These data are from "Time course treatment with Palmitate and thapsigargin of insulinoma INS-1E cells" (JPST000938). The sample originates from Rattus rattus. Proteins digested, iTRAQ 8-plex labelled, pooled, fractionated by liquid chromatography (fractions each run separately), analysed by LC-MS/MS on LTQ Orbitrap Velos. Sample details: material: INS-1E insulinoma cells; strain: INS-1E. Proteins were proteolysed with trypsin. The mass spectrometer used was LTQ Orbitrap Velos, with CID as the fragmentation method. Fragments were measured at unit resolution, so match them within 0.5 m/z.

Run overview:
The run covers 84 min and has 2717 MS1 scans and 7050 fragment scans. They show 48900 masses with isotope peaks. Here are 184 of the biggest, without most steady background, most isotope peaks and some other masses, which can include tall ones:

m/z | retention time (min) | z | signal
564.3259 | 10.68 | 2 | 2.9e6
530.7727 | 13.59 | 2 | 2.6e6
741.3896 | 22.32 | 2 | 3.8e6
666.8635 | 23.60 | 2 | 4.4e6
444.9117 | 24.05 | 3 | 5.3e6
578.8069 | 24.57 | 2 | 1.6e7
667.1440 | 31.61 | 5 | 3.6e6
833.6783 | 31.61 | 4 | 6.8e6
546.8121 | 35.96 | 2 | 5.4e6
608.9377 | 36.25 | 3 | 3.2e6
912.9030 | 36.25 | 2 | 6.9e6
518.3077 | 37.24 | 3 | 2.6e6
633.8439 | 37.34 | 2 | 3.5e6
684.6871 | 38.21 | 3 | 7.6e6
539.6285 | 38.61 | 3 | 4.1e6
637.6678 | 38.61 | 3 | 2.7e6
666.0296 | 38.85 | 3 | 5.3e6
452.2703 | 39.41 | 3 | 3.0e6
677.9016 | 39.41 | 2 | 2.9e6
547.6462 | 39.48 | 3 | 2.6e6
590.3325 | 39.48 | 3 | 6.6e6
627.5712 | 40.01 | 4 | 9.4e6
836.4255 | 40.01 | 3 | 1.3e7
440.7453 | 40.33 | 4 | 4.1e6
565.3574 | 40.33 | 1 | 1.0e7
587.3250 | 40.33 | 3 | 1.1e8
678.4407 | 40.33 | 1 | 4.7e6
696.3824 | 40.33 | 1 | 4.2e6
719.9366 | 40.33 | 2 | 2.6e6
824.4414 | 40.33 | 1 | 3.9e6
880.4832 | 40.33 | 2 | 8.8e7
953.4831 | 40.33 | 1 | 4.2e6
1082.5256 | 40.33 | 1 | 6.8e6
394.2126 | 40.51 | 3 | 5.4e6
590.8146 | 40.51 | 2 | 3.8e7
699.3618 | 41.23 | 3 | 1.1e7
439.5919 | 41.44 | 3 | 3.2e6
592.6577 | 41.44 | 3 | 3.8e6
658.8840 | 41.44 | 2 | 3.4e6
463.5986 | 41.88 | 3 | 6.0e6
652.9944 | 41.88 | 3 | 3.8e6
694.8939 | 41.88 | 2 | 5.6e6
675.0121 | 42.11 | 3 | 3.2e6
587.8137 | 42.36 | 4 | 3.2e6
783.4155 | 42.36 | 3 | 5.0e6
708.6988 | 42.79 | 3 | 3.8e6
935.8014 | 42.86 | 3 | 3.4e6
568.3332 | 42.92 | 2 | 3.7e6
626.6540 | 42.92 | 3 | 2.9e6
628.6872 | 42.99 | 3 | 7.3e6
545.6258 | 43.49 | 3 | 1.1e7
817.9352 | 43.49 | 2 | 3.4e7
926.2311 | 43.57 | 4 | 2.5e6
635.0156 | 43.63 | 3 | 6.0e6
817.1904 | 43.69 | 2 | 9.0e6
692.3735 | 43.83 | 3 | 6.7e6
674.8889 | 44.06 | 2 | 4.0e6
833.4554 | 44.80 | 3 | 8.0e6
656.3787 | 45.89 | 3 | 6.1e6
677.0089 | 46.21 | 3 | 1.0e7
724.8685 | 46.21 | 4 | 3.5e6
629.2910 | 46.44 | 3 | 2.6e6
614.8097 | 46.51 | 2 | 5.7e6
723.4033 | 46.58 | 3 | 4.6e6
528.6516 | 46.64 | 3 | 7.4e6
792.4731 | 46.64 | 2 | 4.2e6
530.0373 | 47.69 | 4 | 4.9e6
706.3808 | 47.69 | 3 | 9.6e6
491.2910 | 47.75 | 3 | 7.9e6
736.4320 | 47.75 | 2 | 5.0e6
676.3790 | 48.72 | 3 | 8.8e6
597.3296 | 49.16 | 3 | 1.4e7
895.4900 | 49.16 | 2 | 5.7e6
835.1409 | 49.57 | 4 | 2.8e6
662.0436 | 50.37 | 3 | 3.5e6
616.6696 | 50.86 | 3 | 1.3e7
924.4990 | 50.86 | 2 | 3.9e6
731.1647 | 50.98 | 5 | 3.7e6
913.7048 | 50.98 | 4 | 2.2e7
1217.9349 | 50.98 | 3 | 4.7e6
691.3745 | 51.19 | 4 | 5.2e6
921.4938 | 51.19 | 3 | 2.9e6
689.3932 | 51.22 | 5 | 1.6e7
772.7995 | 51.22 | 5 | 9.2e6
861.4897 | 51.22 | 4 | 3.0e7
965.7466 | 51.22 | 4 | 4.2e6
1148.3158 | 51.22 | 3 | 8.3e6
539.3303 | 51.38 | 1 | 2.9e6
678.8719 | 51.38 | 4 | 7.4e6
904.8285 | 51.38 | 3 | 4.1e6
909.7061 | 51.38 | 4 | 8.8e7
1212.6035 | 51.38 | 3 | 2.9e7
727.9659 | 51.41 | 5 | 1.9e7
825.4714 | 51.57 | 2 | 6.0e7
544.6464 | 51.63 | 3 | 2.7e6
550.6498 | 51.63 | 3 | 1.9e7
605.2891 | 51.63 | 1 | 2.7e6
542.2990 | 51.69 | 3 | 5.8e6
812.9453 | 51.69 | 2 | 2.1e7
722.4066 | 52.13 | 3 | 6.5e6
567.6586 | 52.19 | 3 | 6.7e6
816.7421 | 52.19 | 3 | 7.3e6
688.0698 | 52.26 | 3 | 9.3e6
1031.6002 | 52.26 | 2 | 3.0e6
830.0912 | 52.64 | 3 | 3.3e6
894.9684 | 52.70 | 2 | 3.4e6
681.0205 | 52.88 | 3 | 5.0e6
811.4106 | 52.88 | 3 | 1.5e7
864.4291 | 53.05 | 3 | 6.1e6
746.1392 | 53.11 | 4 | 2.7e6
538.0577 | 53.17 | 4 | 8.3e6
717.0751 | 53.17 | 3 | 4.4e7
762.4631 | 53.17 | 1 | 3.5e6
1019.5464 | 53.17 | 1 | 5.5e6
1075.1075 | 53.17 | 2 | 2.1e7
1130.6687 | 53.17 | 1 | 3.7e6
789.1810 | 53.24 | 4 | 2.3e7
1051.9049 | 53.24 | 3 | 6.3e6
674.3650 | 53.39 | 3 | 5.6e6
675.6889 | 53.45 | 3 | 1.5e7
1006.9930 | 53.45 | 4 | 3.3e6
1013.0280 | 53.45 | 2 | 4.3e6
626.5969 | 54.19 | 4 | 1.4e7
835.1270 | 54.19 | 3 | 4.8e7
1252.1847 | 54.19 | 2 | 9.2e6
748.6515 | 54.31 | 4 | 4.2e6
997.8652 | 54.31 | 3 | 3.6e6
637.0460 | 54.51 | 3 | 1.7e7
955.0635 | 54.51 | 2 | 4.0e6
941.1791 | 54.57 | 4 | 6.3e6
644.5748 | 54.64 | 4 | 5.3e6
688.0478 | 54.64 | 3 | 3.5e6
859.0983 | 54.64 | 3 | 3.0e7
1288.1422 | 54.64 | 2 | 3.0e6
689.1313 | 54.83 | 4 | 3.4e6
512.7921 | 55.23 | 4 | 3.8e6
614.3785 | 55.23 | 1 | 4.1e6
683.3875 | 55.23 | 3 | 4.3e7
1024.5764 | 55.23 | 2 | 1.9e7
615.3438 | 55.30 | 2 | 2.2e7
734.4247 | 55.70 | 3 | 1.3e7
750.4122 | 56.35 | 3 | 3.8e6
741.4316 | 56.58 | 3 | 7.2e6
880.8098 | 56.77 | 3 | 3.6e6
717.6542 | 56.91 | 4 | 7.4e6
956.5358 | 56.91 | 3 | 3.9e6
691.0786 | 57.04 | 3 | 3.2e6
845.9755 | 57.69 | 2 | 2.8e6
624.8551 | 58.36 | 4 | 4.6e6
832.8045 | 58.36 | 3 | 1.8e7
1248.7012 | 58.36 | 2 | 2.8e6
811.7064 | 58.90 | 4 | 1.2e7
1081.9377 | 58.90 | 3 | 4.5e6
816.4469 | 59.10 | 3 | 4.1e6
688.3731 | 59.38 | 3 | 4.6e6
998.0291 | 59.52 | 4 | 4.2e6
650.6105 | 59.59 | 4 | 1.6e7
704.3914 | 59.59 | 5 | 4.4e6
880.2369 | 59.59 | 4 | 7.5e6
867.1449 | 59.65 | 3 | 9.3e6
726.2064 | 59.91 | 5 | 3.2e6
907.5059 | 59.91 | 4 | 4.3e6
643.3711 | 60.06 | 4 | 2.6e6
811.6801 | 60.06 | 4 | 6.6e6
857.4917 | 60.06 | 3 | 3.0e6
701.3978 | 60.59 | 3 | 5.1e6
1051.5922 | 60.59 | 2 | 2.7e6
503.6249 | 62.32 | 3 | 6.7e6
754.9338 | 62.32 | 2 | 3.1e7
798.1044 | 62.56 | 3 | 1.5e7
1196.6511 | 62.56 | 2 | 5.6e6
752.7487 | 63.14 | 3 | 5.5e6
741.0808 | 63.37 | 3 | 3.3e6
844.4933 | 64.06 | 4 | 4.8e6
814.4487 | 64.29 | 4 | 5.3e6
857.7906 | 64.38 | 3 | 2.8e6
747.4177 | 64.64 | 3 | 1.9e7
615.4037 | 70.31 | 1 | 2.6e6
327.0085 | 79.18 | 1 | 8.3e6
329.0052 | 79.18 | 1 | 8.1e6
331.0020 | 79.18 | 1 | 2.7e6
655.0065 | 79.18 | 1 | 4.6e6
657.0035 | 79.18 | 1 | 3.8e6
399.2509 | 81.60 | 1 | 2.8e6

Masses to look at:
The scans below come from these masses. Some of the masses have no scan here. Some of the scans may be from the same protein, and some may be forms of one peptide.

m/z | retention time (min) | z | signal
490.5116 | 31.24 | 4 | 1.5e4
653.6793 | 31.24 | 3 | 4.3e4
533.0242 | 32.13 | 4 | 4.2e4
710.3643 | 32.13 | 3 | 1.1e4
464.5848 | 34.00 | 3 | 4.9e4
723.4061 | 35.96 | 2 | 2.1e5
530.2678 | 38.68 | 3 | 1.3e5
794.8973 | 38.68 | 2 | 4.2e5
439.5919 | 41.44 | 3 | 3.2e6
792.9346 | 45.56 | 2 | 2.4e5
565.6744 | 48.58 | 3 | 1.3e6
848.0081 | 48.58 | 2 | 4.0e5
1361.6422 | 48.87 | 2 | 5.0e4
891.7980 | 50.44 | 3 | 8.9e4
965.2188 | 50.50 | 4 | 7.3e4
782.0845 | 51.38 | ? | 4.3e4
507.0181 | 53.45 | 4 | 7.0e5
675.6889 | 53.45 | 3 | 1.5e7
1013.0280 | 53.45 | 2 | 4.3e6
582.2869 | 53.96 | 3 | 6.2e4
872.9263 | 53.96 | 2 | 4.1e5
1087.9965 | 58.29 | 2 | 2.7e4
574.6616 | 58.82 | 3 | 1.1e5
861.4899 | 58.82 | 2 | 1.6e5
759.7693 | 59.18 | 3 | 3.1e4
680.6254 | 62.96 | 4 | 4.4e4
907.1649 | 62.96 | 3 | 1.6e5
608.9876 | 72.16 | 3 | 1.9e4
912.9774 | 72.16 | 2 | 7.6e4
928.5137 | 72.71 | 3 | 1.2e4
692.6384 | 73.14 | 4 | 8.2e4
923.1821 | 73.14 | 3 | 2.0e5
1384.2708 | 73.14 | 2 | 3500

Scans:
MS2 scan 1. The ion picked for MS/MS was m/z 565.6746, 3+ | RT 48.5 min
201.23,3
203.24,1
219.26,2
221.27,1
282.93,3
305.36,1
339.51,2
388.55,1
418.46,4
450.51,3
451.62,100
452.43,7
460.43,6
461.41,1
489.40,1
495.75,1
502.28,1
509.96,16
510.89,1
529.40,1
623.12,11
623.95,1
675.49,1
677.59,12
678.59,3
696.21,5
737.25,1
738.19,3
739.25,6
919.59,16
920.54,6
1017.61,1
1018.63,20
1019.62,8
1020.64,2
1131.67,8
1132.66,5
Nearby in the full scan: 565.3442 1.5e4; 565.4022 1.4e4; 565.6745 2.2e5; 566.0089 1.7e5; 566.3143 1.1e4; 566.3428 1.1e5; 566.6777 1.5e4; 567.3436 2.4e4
Top candidate: (itraq8)-IAGEDEVLLK(itraq8) (confidence 0.99)
Identified fragments: y2++ (282.93); y3 (677.59); y3++ (339.51); b1 (418.46); b2 (489.40); b4 (675.49); b6 (919.59); b6++ (460.43); b7 (1018.63); b7++ (509.96); b8 (1131.67); b9++ (623.12); b6-H2O++ or y1 (451.62); y3 isotope (678.59); b6 isotope (920.54); b7 isotope (1019.62); b8 isotope (1132.66)

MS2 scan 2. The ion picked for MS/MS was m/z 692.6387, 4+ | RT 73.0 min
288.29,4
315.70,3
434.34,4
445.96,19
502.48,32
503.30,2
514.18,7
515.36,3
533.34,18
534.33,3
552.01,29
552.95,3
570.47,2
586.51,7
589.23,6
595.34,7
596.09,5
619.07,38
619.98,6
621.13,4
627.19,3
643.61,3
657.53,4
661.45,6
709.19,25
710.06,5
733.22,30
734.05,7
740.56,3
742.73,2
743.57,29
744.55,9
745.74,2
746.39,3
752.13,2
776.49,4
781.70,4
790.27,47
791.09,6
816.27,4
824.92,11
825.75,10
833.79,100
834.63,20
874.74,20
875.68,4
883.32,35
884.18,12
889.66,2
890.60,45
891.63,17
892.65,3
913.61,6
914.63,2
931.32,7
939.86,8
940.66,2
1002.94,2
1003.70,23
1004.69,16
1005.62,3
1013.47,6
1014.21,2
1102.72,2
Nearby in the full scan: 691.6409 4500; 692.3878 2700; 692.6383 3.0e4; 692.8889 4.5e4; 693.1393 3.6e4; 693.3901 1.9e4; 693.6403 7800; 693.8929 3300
Top candidate: (itraq8)-EVPIFLVSNLDPLLHDFPELR (confidence 0.99)
Identified fragments: y2 (288.29); y5 (661.45); y6 (776.49); y7 (913.61); y10++ (619.07); y12++ (733.22); y13++ (790.27); y14++ (833.79); y15++ (883.32); b1 (434.34); b2 (533.34); b4 (743.57); b5 (890.60); b6 (1003.70); b6++ (502.48); b7 (1102.72); b7++ (552.01); b10++ (709.19); b5++ or y11-NH3+++ (445.96); y14-H2O++ or y14-NH3++ (824.92); b2 isotope (534.33); b4 isotope (744.55); b5 isotope (891.63); y7 isotope (914.63); b6 isotope (1004.69)

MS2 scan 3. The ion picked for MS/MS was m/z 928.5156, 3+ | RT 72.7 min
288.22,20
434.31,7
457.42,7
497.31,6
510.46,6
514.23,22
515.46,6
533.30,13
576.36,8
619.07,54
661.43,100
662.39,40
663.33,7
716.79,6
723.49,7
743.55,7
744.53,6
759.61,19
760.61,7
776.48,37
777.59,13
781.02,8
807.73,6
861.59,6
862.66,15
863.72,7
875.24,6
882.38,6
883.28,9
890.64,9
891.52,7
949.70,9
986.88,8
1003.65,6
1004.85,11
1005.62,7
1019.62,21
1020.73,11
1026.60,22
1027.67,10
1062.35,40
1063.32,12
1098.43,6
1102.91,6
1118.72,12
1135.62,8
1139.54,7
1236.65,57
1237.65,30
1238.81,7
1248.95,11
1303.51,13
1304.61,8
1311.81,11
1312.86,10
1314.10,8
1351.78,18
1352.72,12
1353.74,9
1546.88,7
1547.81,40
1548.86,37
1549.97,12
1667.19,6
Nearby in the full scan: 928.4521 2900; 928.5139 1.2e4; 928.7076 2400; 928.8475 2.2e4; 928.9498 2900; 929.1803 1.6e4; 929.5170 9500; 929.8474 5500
Top candidate: none found

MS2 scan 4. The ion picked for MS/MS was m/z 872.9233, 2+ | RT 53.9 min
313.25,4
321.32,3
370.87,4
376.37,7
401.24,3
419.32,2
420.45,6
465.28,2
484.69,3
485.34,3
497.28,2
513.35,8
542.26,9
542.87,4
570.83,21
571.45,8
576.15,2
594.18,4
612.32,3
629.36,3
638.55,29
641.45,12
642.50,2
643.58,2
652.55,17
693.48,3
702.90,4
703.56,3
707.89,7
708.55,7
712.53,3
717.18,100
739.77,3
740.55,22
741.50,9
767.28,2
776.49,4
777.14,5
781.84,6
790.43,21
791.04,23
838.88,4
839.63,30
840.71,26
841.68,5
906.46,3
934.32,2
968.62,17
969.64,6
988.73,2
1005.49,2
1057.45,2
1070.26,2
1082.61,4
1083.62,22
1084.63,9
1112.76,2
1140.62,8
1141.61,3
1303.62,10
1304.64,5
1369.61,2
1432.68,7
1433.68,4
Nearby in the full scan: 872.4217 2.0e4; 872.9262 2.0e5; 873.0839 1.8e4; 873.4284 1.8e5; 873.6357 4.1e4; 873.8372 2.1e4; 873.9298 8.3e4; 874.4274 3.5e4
Top candidate: (itraq8)-AHQVVEDGYEFF (confidence 0.99)
Identified fragments: y2 (313.25); y7 (906.46); y8 (1005.49); y11 (1369.61); b1 (376.37); b2 (513.35); b3 (641.45); b4 (740.55); b5 (839.63); b6 (968.62); b7 (1083.62); b7++ (542.26); b8 (1140.62); b8++ (570.83); b9 (1303.62); b9++ (652.55); b10 (1432.68); b10++ (717.18); b11++ (790.43); a2 (485.34); a4 (712.53); b3 isotope (642.50); b4 isotope (741.50); b6 isotope (969.64); b7 isotope (1084.63); b8 isotope (1141.61); b9 isotope (1304.64); b10 isotope (1433.68)

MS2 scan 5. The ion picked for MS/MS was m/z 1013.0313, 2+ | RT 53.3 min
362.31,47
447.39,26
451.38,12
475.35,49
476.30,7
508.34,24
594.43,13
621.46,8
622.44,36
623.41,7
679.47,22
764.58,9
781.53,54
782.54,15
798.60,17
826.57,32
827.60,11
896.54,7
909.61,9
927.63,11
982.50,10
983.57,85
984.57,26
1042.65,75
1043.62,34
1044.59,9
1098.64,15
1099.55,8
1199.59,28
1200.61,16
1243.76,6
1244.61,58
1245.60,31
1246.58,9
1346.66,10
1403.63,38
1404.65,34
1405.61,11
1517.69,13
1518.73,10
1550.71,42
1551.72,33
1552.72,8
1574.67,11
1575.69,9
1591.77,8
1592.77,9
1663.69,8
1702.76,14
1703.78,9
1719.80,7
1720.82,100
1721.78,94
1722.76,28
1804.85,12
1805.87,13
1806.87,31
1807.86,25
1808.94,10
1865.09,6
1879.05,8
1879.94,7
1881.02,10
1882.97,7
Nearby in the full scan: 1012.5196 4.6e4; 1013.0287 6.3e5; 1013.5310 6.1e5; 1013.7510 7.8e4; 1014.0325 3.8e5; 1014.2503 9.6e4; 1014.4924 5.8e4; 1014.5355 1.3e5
Top candidate: (itraq8)-GIFGFTDSDC(cam)IGK(itraq8) (confidence 0.99)
Identified fragments: y1 (451.38); y2 (508.34); y3 (621.46); y4 (781.53); y5 (896.54); y6 (983.57); y7 (1098.64); y8 (1199.59); y9 (1346.66); y10 (1403.63); y11 (1550.71); b1 (362.31); b2 (475.35); b3 (622.44); b4 (679.47); b5 (826.57); b6 (927.63); b7 (1042.65); b9 (1244.61); b11 (1517.69); b12 (1574.67); b6-H2O (909.61); a2 (447.39); a3 (594.43); a5 (798.60); b2 isotope (476.30); b3 isotope (623.41); y4 isotope (782.54); b5 isotope (827.60); y6 isotope (984.57); b7 isotope (1043.62); y7 isotope (1099.55); y8 isotope (1200.61); b9 isotope (1245.60); b11 isotope (1518.73); y11 isotope (1551.72); b12 isotope (1575.69)

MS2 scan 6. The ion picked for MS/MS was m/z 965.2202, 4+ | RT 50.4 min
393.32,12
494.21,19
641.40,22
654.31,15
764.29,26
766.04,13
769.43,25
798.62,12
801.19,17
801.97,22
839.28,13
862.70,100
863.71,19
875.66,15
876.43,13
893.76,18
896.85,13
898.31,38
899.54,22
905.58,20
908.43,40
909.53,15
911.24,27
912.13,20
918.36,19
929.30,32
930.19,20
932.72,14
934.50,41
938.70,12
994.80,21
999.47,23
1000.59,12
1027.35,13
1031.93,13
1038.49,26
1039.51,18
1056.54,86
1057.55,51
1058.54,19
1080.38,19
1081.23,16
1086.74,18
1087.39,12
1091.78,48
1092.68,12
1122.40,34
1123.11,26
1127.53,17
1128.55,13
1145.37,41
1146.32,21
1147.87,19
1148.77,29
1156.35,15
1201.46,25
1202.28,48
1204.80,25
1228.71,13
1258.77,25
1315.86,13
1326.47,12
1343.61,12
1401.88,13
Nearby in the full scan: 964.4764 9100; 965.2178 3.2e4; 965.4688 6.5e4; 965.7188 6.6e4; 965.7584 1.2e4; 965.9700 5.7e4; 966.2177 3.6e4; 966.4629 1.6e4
Top candidate: (itraq8)-K(itraq8)QVEVDC(cam)QQC(cam)M(diox)LEILDTAGTEQFTAM(ox)R (confidence 0.85)
Identified fragments: y3 (393.32); y4 (494.21); y5 (641.40); y6 (769.43); y7 (898.31); y8 (999.47); y9 (1056.54); y10 (1127.53); y11 (1228.71); y12 (1343.61); b8++ (798.62); b9++ (862.70); b13++ (1145.37); b16++ (1315.86); b18++ (1401.88); y9-H2O (1038.49); y8 isotope (1000.59); y9 isotope (1057.55); y10 isotope (1128.55)

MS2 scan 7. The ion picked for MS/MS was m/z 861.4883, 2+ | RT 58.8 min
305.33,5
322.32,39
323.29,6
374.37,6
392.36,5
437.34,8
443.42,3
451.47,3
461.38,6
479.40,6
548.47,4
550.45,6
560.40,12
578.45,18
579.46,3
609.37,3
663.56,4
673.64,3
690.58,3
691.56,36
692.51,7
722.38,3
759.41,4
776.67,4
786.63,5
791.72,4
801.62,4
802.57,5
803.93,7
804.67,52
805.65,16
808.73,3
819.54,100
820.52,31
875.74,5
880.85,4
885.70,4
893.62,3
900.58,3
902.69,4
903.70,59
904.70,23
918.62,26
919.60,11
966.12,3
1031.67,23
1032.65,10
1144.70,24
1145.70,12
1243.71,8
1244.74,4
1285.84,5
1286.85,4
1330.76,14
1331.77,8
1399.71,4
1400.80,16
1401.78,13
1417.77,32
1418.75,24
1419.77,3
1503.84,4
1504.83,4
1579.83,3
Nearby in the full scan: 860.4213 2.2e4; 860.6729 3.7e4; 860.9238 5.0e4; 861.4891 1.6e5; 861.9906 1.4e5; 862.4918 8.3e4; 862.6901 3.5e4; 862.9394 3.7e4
Top candidate: (itraq8)-SSVLLVPLGDDFR (confidence 0.99)
Identified fragments: y2 (322.32); y3 (437.34); y5 (609.37); y6 (722.38); y7 (819.54); y8 (918.62); y9 (1031.67); y10 (1144.70); y12 (1330.76); b1 (392.36); b2 (479.40); b3 (578.45); b4 (691.56); b5 (804.67); b6 (903.70); b10 (1285.84); b11 (1400.80); y2-NH3 (305.33); y7-H2O (801.62); y7-NH3 (802.57); y8-H2O (900.58); b2-H2O (461.38); b3-H2O (560.40); b4-H2O (673.64); b5-H2O (786.63); b6-H2O (885.70); a2 (451.47); a3 (550.45); a4 (663.56); a5 (776.67); a6 (875.74); b3 isotope (579.46); b4 isotope (692.51); b5 isotope (805.65); y7 isotope (820.52); b6 isotope (904.70); y8 isotope (919.60); y9 isotope (1032.65); y10 isotope (1145.70); b10 isotope (1286.85); y12 isotope (1331.77); b11 isotope (1401.78)

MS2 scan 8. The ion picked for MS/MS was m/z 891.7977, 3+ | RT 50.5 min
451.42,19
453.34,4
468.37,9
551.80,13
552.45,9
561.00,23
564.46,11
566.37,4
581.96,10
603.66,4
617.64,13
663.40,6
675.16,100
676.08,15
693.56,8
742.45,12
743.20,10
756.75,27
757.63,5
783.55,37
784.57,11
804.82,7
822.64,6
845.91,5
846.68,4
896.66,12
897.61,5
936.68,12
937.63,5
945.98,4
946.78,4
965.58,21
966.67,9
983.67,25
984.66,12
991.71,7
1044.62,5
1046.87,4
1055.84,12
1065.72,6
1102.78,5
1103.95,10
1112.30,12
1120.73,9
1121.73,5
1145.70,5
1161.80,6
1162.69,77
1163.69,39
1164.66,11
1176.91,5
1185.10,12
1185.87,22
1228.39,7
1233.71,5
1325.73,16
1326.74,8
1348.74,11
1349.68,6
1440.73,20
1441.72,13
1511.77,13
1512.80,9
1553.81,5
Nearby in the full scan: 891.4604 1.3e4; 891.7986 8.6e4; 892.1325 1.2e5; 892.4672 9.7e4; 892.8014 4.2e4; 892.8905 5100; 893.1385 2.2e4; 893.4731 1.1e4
Top candidate: (itraq8)-YSLDISHIDYPENEEIK(itraq8) (confidence 0.99)
Identified fragments: y1 (451.42); y2 (564.46); y3 (693.56); y4 (822.64); y5 (936.68); y6 (1065.72); y7 (1162.69); y7++ (581.96); y8 (1325.73); y8++ (663.40); y9 (1440.73); y10 (1553.81); y11++ (845.91); y13++ (945.98); b1 (468.37); b4 (783.55); b5 (896.66); b6 (983.67); b7 (1120.73); b7++ (561.00); b8 (1233.71); b8++ (617.64); b9 (1348.74); b9++ (675.16); b10 (1511.77); b10++ (756.75); b15++ (1055.84); b16++ (1112.30); y7-NH3 (1145.70); b6-H2O (965.58); b4 isotope (784.57); b5 isotope (897.61); y5 isotope (937.63); b6-H2O isotope (966.67); b6 isotope (984.66); b7 isotope (1121.73); y7 isotope (1163.69); y8 isotope (1326.74); b9 isotope (1349.68); y9 isotope (1441.72); b10 isotope (1512.80)

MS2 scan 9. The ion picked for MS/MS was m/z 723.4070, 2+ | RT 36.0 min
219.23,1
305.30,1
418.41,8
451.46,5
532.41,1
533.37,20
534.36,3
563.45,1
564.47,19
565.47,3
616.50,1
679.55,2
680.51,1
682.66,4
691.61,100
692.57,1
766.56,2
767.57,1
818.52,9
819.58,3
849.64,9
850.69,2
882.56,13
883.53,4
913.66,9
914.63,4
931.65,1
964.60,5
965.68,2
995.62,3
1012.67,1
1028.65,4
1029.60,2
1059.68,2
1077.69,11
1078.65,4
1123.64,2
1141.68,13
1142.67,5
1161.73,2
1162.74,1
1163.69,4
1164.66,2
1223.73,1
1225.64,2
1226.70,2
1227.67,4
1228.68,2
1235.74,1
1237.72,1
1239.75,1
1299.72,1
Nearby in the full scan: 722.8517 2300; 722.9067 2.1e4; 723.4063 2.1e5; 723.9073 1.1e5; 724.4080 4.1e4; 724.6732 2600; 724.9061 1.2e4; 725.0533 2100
Top candidate: (itraq8)-LDM(ox)SDLK(itraq8) (confidence 0.99)
Identified fragments: y1 (451.46); y2 (564.47); y3 (679.55); y4 (766.56); y5 (913.66); y6 (1028.65); b1 (418.41); b2 (533.37); b5 (882.56); b6 (995.62); b2 isotope (534.36); y2 isotope (565.47); b5 isotope (883.53); y5 isotope (914.63); y6 isotope (1029.60)

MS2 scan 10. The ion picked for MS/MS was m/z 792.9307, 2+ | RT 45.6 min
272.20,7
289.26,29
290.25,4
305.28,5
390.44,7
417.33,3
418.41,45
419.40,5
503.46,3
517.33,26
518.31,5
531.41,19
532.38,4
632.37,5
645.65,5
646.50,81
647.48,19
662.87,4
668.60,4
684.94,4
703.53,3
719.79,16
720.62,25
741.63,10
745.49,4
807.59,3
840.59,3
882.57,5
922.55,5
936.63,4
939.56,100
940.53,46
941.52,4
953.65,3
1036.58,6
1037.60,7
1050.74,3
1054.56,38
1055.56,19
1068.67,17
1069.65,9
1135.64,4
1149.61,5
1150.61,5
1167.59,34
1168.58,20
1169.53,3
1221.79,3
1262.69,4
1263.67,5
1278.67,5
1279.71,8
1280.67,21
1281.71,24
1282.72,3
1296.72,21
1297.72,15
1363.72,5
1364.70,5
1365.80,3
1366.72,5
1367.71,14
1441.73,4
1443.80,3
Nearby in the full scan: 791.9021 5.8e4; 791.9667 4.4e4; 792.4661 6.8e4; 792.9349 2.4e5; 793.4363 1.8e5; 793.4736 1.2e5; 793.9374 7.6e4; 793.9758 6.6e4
Top candidate: (itraq8)-IIN(deam)GHLDLDNR (confidence 0.99)
Identified fragments: y2 (289.26); y4 (517.33); y5 (632.37); y6 (745.49); y7 (882.57); y8 (939.56); y9 (1054.56); y10 (1167.59); b1 (418.41); b2 (531.41); b3 (646.50); b4 (703.53); b5 (840.59); b6 (953.65); b7 (1068.67); b9 (1296.72); y2-NH3 (272.20); y8-NH3 (922.55); y9-H2O (1036.58); y9-NH3 (1037.60); y10-H2O (1149.61); b6-NH3 (936.63); b7-H2O (1050.74); b9-H2O (1278.67); b9-NH3 (1279.71); a1 (390.44); a2 (503.46); b1 isotope (419.40); y4 isotope (518.31); b2 isotope (532.38); b3 isotope (647.48); y8 isotope (940.53); y9 isotope (1055.56); b7 isotope (1069.65); y10 isotope (1168.58); b9 isotope (1297.72)

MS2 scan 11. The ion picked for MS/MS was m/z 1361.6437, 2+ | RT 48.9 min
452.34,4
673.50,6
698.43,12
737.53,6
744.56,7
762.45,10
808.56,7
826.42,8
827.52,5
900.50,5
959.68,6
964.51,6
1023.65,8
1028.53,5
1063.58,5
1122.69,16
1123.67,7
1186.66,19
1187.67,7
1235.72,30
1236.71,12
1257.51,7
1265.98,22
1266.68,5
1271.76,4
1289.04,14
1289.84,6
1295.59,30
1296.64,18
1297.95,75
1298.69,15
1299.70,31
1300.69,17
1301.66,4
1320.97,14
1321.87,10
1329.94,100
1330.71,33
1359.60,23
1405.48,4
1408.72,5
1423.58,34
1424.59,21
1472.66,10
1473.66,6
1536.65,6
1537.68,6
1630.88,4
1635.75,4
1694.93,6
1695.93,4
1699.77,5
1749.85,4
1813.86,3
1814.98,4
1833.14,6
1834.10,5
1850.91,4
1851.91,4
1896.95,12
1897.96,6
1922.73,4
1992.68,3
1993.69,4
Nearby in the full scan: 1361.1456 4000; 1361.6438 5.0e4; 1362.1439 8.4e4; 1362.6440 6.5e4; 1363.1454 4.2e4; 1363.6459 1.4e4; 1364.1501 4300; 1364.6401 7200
Top candidate: (itraq8)-M(ox)LTAATNYLPAQVSDMM(diox)NQDR (confidence 0.20); (itraq8)-M(ox)LTAATNYLPAQVSDM(diox)MNQDR (confidence 0.15)
These differ only in where the modification sits.
Identified fragments for the leading candidate: y6 (826.42); y8 (1028.53); y12 (1423.58); y13 (1536.65); y14 (1699.77); y15 (1813.86); b1 (452.34); b4 (737.53); b5 (808.56); b7 (1023.65); b8 (1186.66); b9 (1299.70); b13 (1694.93); b15 (1896.95); a9 (1271.76); y6 isotope (827.52); b8 isotope (1187.67); b9 isotope (1300.69); y12 isotope (1424.59); y13 isotope (1537.68); b13 isotope (1695.93); y15 isotope (1814.98); b15 isotope (1897.96)

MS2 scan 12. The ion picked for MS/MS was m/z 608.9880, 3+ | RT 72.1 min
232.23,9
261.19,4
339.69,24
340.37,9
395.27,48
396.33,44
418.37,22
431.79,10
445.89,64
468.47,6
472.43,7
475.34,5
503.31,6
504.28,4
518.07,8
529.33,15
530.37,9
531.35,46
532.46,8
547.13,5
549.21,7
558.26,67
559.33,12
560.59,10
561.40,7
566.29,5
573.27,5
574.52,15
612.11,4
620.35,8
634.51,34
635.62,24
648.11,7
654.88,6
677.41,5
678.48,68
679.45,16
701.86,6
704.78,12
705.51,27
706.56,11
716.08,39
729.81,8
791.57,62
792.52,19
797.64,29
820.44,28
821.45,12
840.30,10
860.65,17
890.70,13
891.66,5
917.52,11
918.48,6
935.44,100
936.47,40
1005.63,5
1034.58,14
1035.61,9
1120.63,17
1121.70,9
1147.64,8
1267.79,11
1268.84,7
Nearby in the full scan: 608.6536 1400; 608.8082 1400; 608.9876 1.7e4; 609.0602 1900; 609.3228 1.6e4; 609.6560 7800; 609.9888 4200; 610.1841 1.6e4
Top candidate: (itraq8)-LIM(ox)LVDDFYYGR (confidence 0.99)
Identified fragments: y2 (232.23); y3 (395.27); y4 (558.26); y5 (705.51); y6 (820.44); y7 (935.44); y7++ (468.47); y8 (1034.58); y8++ (518.07); y9 (1147.64); y9++ (574.52); y10++ (648.11); y11++ (704.78); b1 (418.37); b2 (531.35); b3 (678.48); b4 (791.57); b5 (890.70); b5++ (445.89); b6 (1005.63); b7 (1120.63); b8 (1267.79); b8++ (634.51); b9++ (716.08); b10++ (797.64); b2 isotope (532.46); y4 isotope (559.33); b3 isotope (679.45); y5 isotope (706.56); b4 isotope (792.52); y6 isotope (821.45); b5 isotope (891.66); y7 isotope (936.47); y8 isotope (1035.61); b7 isotope (1121.70); b8 isotope (1268.84)

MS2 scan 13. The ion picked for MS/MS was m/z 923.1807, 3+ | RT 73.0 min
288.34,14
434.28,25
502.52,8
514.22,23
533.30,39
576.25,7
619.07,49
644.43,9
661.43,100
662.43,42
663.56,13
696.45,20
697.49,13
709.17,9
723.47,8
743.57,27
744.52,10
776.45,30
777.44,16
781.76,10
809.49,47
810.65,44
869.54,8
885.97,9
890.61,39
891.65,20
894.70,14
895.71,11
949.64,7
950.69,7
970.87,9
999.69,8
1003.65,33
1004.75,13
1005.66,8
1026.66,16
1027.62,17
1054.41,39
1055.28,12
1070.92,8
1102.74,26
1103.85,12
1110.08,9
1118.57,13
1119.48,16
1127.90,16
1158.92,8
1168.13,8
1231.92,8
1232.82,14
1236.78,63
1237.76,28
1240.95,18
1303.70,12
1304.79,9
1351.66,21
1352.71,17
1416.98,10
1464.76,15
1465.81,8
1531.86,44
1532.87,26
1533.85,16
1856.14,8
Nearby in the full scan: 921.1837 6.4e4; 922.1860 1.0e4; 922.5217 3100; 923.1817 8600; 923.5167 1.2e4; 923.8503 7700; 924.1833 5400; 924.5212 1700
Same neutral mass as scan 2, at another charge and at about the same time. The peaks in common include scan 2's b6, b6++, b7, b10++, y2, y5, y6 and y10++.
Top candidate: (itraq8)-EVPIFLVSNLDPLLHDFPELR (confidence 0.99)
Identified fragments: y2 (288.34); y5 (661.43); y6 (776.45); y8 (1026.66); y10 (1236.78); y10++ (619.07); y11 (1351.66); y12 (1464.76); b1 (434.28); b2 (533.30); b4 (743.57); b5 (890.61); b6 (1003.65); b6++ (502.52); b7 (1102.74); b9 (1303.70); b10 (1416.98); b10++ (709.17); b11 (1531.86); b16++ (1054.41); b17++ (1127.90); b19++ (1240.95); y5-NH3 (644.43); y20-H2O++ (1158.92); b19-H2O++ (1231.92); y4 or y8++ (514.22); y19++ or b17-H2O++ (1118.57); y20++ or b18-NH3++ (1168.13); y5 isotope (662.43); b4 isotope (744.52); y6 isotope (777.44); b5 isotope (891.65); b6 isotope (1004.75); b7 isotope (1103.85); y10 isotope (1237.76); b9 isotope (1304.79); y11 isotope (1352.71); y12 isotope (1465.81); b11 isotope (1532.87)

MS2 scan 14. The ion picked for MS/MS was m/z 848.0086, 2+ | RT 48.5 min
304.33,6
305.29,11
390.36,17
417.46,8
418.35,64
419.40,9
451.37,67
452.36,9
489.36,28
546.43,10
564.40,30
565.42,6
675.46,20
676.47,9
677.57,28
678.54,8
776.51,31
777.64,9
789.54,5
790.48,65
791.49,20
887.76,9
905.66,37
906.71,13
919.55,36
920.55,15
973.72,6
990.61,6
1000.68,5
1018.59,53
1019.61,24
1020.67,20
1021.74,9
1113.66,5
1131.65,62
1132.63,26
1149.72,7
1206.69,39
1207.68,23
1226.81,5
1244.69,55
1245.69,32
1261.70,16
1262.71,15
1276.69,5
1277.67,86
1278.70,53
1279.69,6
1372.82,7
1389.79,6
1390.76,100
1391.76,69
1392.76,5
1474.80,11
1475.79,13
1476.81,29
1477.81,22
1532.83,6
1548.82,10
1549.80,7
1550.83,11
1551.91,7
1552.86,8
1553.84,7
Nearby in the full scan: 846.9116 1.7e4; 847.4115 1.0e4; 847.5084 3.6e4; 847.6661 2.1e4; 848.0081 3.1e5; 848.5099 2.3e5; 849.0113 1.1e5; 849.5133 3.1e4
Same neutral mass as scan 1, at another charge and at about the same time. The peaks in common include that scan's b1, b2, b4, b6, b7, b8 and y3.
Top candidate: (itraq8)-IAGEDEVLLK(itraq8) (confidence 0.99)
Identified fragments: y1 (451.37); y2 (564.40); y3 (677.57); y4 (776.51); y5 (905.66); y6 (1020.67); y7 (1149.72); y8 (1206.69); y9 (1277.67); b1 (418.35); b2 (489.36); b3 (546.43); b4 (675.46); b5 (790.48); b6 (919.55); b7 (1018.59); b8 (1131.65); b9 (1244.69); b7-H2O (1000.68); b8-H2O (1113.66); b9-H2O (1226.81); a1 (390.36); a7 (990.61); b1 isotope (419.40); y1 isotope (452.36); y2 isotope (565.42); b4 isotope (676.47); y3 isotope (678.54); y4 isotope (777.64); b5 isotope (791.49); y5 isotope (906.71); b6 isotope (920.55); b7 isotope (1019.61); y6 isotope (1021.74); b8 isotope (1132.63); y8 isotope (1207.68); b9 isotope (1245.69); y9 isotope (1278.70)

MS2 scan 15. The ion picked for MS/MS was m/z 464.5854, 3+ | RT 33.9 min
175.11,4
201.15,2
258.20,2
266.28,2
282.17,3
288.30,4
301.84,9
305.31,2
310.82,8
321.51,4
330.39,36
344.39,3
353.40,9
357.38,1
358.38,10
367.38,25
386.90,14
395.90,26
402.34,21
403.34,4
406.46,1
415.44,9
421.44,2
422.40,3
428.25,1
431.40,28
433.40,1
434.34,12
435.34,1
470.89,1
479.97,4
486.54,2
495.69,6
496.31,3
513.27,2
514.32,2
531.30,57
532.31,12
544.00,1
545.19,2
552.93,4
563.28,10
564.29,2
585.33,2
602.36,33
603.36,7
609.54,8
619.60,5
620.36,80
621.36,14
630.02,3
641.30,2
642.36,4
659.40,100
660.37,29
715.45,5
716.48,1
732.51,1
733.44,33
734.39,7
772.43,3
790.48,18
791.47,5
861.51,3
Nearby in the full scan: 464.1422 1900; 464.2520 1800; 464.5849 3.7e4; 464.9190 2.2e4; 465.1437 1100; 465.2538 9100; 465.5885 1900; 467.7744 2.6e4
Top candidate: (itraq8)-EEGLGAENLR (confidence 0.99)
Identified fragments: y1 (175.11); y2 (288.30); y3 (402.34); y4 (531.30); y4++ (266.28); y5 (602.36); y5++ (301.84); y6 (659.40); y6++ (330.39); y8++ (415.44); y9++ (479.97); b1 (434.34); b2 (563.28); b3 (620.36); b4 (733.44); b4++ (367.38); b5 (790.48); b5++ (395.90); b6 (861.51); b6++ (431.40); b8++ (552.93); b9++ (609.54); y4-H2O (513.27); y6-NH3 (642.36); b4-H2O (715.45); b6-H2O++ (422.40); y7++ or b5-H2O++ (386.90); y3 isotope (403.34); b1 isotope (435.34); y4 isotope (532.31); b2 isotope (564.29); y5 isotope (603.36); b3 isotope (621.36); y6 isotope (660.37); b4-H2O isotope (716.48); b4 isotope (734.39); b5 isotope (791.47)

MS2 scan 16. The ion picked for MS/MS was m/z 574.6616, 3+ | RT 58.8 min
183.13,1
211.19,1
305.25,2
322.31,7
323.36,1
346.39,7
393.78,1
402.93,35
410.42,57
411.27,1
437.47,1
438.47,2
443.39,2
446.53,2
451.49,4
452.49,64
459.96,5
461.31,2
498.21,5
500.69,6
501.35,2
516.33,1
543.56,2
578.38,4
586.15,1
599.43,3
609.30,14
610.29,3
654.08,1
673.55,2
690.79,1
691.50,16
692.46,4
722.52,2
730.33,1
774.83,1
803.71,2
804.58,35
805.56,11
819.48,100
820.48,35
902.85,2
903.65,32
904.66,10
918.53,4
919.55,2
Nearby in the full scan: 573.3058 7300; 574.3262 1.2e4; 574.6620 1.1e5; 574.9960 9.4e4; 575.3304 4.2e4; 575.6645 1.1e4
Same neutral mass as scan 7, in a different charge state and at about the same time. Recurring here: that scan's b4, b5, b6, y2, y5, y6, y7 and y8.
Top candidate: (itraq8)-SSVLLVPLGDDFR (confidence 0.99)
Identified fragments: y2 (322.31); y5 (609.30); y6 (722.52); y7 (819.48); y7++ (410.42); y8 (918.53); y8++ (459.96); b3 (578.38); b4 (691.50); b5 (804.58); b5++ (402.93); b6 (903.65); b6++ (452.49); b4-H2O (673.55); b6-H2O++ (443.39); y5 isotope (610.29); b4 isotope (692.46); b5 isotope (805.56); y7 isotope (820.48); b6 isotope (904.66); y8 isotope (919.55)

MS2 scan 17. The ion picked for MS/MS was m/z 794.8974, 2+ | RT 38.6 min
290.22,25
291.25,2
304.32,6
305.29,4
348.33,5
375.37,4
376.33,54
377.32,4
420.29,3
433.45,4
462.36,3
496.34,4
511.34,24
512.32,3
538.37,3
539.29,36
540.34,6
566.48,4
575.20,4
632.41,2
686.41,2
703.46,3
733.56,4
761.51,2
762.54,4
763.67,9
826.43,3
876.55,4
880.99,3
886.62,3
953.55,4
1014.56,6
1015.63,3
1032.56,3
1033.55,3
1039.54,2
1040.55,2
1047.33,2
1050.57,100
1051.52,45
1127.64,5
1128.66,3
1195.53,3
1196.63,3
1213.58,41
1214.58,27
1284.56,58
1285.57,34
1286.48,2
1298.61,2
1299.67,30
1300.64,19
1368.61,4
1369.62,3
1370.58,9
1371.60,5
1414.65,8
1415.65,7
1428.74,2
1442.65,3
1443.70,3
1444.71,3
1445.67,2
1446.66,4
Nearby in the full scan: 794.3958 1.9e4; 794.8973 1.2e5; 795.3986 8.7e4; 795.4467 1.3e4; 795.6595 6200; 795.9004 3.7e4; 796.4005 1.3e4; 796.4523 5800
Top candidate: (itraq8)-AYPYSQIGDDR (confidence 0.99)
Identified fragments: y2 (290.22); y4 (462.36); y6 (703.46); y8 (953.55); y9 (1050.57); y10 (1213.58); b1 (376.33); b2 (539.29); b5 (886.62); b6 (1014.56); b7 (1127.64); b9 (1299.67); b10 (1414.65); y6-NH3 (686.41); y9-H2O (1032.56); y9-NH3 (1033.55); y10-H2O (1195.53); y10-NH3 (1196.63); a1 (348.33); a2 (511.34); b1 isotope (377.32); b2 isotope (540.34); b6 isotope (1015.63); y9 isotope (1051.52); b7 isotope (1128.66); y10 isotope (1214.58); b9 isotope (1300.64); b10 isotope (1415.65)

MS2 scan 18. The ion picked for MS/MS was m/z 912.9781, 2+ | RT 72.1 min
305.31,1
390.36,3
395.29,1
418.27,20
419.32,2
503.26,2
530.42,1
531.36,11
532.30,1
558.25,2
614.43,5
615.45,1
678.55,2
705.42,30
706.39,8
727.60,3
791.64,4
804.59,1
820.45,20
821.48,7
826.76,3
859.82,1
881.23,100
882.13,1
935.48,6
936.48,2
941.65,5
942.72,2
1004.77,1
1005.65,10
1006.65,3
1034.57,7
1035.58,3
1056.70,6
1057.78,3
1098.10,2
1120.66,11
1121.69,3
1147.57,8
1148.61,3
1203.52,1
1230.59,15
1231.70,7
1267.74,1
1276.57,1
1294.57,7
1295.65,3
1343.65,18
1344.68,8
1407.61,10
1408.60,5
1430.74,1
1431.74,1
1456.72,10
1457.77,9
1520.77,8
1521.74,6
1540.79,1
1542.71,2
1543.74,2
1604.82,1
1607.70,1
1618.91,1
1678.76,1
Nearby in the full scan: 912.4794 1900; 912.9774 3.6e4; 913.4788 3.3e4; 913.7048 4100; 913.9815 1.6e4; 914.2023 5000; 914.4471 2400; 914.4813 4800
Same neutral mass as scan 12, in a different charge state and at about the same time. Recurring here: scan 12's b8, y3, y4, y5, y6, y7, y8 and y9.
Top candidate: (itraq8)-LIM(ox)LVDDFYYGR (confidence 0.99)
Identified fragments: y3 (395.29); y4 (558.25); y5 (705.42); y6 (820.45); y7 (935.48); y8 (1034.57); y9 (1147.57); y10 (1294.57); y11 (1407.61); b1 (418.27); b2 (531.36); b3 (678.55); b4 (791.64); b6 (1005.65); b7 (1120.66); b8 (1267.74); b9 (1430.74); a1 (390.36); b1 isotope (419.32); b2 isotope (532.30); y5 isotope (706.39); y6 isotope (821.48); y7 isotope (936.48); b6 isotope (1006.65); y8 isotope (1035.58); b7 isotope (1121.69); y9 isotope (1148.61); y10 isotope (1295.65); y11 isotope (1408.60); b9 isotope (1431.74)

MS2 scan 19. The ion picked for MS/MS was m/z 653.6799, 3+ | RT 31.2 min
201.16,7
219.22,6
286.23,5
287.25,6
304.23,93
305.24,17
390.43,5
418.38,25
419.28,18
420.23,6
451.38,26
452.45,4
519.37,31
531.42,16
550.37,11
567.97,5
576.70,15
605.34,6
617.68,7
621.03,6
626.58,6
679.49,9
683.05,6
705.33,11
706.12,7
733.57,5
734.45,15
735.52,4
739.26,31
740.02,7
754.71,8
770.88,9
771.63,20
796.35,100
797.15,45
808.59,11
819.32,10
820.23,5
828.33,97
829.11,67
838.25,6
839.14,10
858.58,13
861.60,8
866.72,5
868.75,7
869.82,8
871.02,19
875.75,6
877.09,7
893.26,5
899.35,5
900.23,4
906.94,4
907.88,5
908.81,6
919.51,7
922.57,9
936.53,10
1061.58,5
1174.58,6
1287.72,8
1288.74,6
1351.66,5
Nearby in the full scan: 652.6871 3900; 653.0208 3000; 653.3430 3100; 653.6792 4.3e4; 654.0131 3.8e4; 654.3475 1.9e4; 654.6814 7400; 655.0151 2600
Top candidate: (itraq8)-LIM(ox)EDK(itraq8)ADDER (confidence 0.99)
Identified fragments: y2 (304.23); y5 (605.34); y6++ (519.37); y7++ (576.70); y10++ (771.63); b1 (418.38); b2 (531.42); b5 (922.57); b8++ (770.88); b9++ (828.33); b10++ (893.26); y2-H2O (286.23); y2-NH3 (287.25); y7-H2O++ (567.97); a1 (390.43)

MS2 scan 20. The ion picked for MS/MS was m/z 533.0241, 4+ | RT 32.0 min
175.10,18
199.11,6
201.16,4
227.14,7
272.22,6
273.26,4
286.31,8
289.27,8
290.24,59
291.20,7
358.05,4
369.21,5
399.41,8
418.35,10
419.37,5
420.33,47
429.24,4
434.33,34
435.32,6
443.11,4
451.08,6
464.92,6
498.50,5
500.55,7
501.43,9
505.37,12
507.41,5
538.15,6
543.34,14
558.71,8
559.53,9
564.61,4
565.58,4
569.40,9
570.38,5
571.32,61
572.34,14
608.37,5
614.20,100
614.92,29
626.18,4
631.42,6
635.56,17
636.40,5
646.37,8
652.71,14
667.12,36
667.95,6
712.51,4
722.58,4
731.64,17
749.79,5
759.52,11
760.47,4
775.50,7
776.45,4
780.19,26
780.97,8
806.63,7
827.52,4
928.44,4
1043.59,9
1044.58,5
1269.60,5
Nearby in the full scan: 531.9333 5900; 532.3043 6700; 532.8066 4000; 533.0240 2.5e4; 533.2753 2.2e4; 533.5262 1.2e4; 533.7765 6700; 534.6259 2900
Top candidate: (itraq8)-EHPESEDRTLIIDDR (confidence 0.99)
Identified fragments: y1 (175.10); y2 (290.24); y5 (631.42); y8++ (501.43); y9++ (558.71); y11++ (667.12); y12++ (731.64); y13++ (780.19); b1 (434.33); b2 (571.32); b2++ (286.31); b4++ (399.41); b6++ (507.41); b11++ (806.63); b13+++ (614.20); b14+++ (652.71); y2-H2O (272.22); y7-H2O (827.52); a2 (543.34); b1 isotope (435.32); b2 isotope (572.34)

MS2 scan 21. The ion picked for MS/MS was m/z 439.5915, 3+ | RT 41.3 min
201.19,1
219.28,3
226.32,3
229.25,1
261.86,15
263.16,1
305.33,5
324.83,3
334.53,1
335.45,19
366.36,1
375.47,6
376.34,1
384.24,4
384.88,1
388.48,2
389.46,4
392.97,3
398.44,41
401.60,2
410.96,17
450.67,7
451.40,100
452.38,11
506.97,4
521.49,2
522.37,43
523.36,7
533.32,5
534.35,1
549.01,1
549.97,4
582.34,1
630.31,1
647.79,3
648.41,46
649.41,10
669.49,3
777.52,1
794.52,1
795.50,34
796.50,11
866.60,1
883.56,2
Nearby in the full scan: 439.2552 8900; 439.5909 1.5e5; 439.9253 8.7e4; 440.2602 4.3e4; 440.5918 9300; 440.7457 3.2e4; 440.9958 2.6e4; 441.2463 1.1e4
Top candidate: (itraq8)-SSATSGAK(itraq8) (confidence 0.70)
Identified fragments: y1 (451.40); y1++ (226.32); y2 (522.37); y2++ (261.86); y5++ (384.24); b6 (795.50); b6++ (398.44); y4-H2O++ (324.83); y5-H2O++ (375.47); y6-H2O++ (410.96); b6-H2O++ (389.46); y1 isotope (452.38); y2 isotope (523.36); b6 isotope (796.50)

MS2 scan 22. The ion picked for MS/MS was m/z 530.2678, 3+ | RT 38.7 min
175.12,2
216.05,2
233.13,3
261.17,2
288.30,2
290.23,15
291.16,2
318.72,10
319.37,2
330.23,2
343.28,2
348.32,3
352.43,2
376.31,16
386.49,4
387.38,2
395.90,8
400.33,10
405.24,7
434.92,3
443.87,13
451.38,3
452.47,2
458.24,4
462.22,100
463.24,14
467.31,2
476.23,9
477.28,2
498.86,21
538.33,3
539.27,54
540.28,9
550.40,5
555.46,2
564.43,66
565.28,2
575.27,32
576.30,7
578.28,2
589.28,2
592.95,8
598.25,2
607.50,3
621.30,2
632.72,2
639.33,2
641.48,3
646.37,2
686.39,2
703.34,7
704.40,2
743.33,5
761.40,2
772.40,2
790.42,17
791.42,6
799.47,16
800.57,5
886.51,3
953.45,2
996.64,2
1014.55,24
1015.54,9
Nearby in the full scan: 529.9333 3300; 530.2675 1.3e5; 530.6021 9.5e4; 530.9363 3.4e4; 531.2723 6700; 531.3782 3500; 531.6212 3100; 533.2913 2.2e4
Same neutral mass as scan 17, at another charge and at about the same time. Recurring here: that scan's b1, b2, b5, b6, y2, y4, y6 and y8.
Top candidate: (itraq8)-AYPYSQIGDDR (confidence 0.99)
Identified fragments: y1 (175.12); y2 (290.23); y3 (405.24); y4 (462.22); y5 (575.27); y5++ (288.30); y6 (703.34); y7 (790.42); y7++ (395.90); y8 (953.45); y10++ (607.50); b1 (376.31); b2 (539.27); b3++ (318.72); b4 (799.47); b4++ (400.33); b5 (886.51); b5++ (443.87); b6 (1014.55); b7++ (564.43); b8++ (592.95); y7-H2O (772.40); b6-H2O++ (498.86); a1 (348.32); y4 isotope (463.24); b2 isotope (540.28); y5 isotope (576.30); y6 isotope (704.40); y7 isotope (791.42); b4 isotope (800.57); b6 isotope (1015.54)

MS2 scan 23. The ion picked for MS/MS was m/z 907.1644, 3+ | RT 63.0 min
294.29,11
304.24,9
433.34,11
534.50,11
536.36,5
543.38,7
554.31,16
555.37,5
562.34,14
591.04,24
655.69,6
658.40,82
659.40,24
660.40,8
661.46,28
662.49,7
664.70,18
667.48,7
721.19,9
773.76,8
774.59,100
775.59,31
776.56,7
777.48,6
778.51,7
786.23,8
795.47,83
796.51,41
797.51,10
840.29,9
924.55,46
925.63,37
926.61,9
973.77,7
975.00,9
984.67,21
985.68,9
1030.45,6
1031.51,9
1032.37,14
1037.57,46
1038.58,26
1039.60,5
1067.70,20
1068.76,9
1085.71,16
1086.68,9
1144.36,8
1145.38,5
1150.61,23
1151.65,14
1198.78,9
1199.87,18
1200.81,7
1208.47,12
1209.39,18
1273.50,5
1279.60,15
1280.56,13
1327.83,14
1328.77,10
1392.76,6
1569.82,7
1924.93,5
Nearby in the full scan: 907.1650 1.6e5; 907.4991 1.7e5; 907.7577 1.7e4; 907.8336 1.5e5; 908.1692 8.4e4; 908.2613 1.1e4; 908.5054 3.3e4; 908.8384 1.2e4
Top candidate: (itraq8)-QEVLPLTLELEILEHPQEER (confidence 0.99)
Identified fragments: y2 (304.24); y5 (658.40); y6 (795.47); y7 (924.55); y8 (1037.57); y9 (1150.61); y10 (1279.60); y11 (1392.76); y16++ (973.77); y17++ (1030.45); b2 (562.34); b3 (661.46); b4 (774.59); b6 (984.67); b7 (1085.71); b8 (1198.78); b9 (1327.83); b9++ (664.70); b10++ (721.19); b11 (1569.82); b15++ (1031.51); b19++ (1273.50); y6-NH3 (778.51); b7-H2O (1067.70); b18-H2O++ (1199.87); b1 or y3 (433.34); y19++ or b17++ (1144.36); y5 isotope (659.40); b3 isotope (662.49); b4 isotope (775.59); y6 isotope (796.51); b6 isotope (985.68); y8 isotope (1038.58); b7-H2O isotope (1068.76); b7 isotope (1086.68); y9 isotope (1151.65); y10 isotope (1280.56); b9 isotope (1328.77)

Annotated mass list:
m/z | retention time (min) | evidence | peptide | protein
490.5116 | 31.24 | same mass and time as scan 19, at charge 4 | (itraq8)-LIM(ox)EDK(itraq8)ADDER | Eif4g3
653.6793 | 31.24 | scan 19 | (itraq8)-LIM(ox)EDK(itraq8)ADDER | Eif4g3
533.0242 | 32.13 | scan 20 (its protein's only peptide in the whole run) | (itraq8)-EHPESEDRTLIIDDR | Pdp2 (rests on one peptide)
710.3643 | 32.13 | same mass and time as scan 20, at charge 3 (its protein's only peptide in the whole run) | (itraq8)-EHPESEDRTLIIDDR | Pdp2 (rests on one peptide)
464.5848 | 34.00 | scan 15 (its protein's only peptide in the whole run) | (itraq8)-EEGLGAENLR | Acaca (rests on one peptide)
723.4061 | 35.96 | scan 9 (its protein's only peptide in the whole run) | (itraq8)-LDM(ox)SDLK(itraq8) | Scd1 (or a close relative) (rests on one peptide)
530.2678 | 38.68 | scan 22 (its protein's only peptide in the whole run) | (itraq8)-AYPYSQIGDDR | Cebpz (rests on one peptide)
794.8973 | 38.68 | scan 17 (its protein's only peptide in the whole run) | (itraq8)-AYPYSQIGDDR | Cebpz (rests on one peptide)
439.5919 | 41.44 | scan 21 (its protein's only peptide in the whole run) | (itraq8)-SSATSGAK(itraq8) (uncertain) | Ift43, if the peptide is right (rests on one peptide)
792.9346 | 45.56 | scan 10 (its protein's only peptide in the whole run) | (itraq8)-IIN(deam)GHLDLDNR | Ufl1 (rests on one peptide)
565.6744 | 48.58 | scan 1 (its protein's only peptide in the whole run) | (itraq8)-IAGEDEVLLK(itraq8) | Abcc3 (rests on one peptide)
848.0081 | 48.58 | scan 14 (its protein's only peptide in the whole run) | (itraq8)-IAGEDEVLLK(itraq8) | Abcc3 (rests on one peptide)
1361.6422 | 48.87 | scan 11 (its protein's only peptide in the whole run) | (itraq8)-M(ox)LTAATNYLPAQVSDMM(diox)NQDR (only a guess) | Wipi1, if the peptide is right (rests on one peptide)
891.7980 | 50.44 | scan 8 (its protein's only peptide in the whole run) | (itraq8)-YSLDISHIDYPENEEIK(itraq8) | Wdr11 (rests on one peptide)
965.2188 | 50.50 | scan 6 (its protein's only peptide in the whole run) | (itraq8)-K(itraq8)QVEVDC(cam)QQC(cam)M(diox)LEILDTAGTEQFTAM(ox)R | Rap1a (rests on one peptide)
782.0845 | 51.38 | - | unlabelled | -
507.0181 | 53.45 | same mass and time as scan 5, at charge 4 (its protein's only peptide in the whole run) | (itraq8)-GIFGFTDSDC(cam)IGK(itraq8) | Wars1 (rests on one peptide)
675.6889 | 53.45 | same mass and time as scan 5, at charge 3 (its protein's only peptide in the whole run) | (itraq8)-GIFGFTDSDC(cam)IGK(itraq8) | Wars1 (rests on one peptide)
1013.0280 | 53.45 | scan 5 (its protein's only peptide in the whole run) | (itraq8)-GIFGFTDSDC(cam)IGK(itraq8) | Wars1 (rests on one peptide)
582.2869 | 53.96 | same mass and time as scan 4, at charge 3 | (itraq8)-AHQVVEDGYEFF | Ppp1cb (or a close relative)
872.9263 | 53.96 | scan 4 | (itraq8)-AHQVVEDGYEFF | Ppp1cb (or a close relative)
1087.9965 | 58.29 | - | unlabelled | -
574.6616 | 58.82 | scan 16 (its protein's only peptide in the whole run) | (itraq8)-SSVLLVPLGDDFR | Man2a2 (rests on one peptide)
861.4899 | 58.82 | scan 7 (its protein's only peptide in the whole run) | (itraq8)-SSVLLVPLGDDFR | Man2a2 (rests on one peptide)
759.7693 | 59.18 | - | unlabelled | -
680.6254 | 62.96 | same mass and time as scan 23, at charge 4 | (itraq8)-QEVLPLTLELEILEHPQEER | Eif4g3
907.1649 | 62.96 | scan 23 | (itraq8)-QEVLPLTLELEILEHPQEER | Eif4g3
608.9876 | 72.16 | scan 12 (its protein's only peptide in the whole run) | (itraq8)-LIM(ox)LVDDFYYGR | Pogz (rests on one peptide)
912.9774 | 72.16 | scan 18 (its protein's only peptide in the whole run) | (itraq8)-LIM(ox)LVDDFYYGR | Pogz (rests on one peptide)
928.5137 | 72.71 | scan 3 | unlabelled | -
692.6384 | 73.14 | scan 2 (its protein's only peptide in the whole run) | (itraq8)-EVPIFLVSNLDPLLHDFPELR | Irgm (rests on one peptide)
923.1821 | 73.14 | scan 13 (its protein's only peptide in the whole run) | (itraq8)-EVPIFLVSNLDPLLHDFPELR | Irgm (rests on one peptide)
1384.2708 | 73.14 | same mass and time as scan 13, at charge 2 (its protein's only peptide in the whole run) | (itraq8)-EVPIFLVSNLDPLLHDFPELR | Irgm (rests on one peptide)

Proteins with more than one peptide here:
- Scans 19 and 23: 2 peptides of Eukaryotic translation initiation factor 4 gamma, 3 (Eif4g3, A0A8I6A378, Rattus norvegicus). These scans cover residues 565-584 and 1617-1627 of its 1769 residues.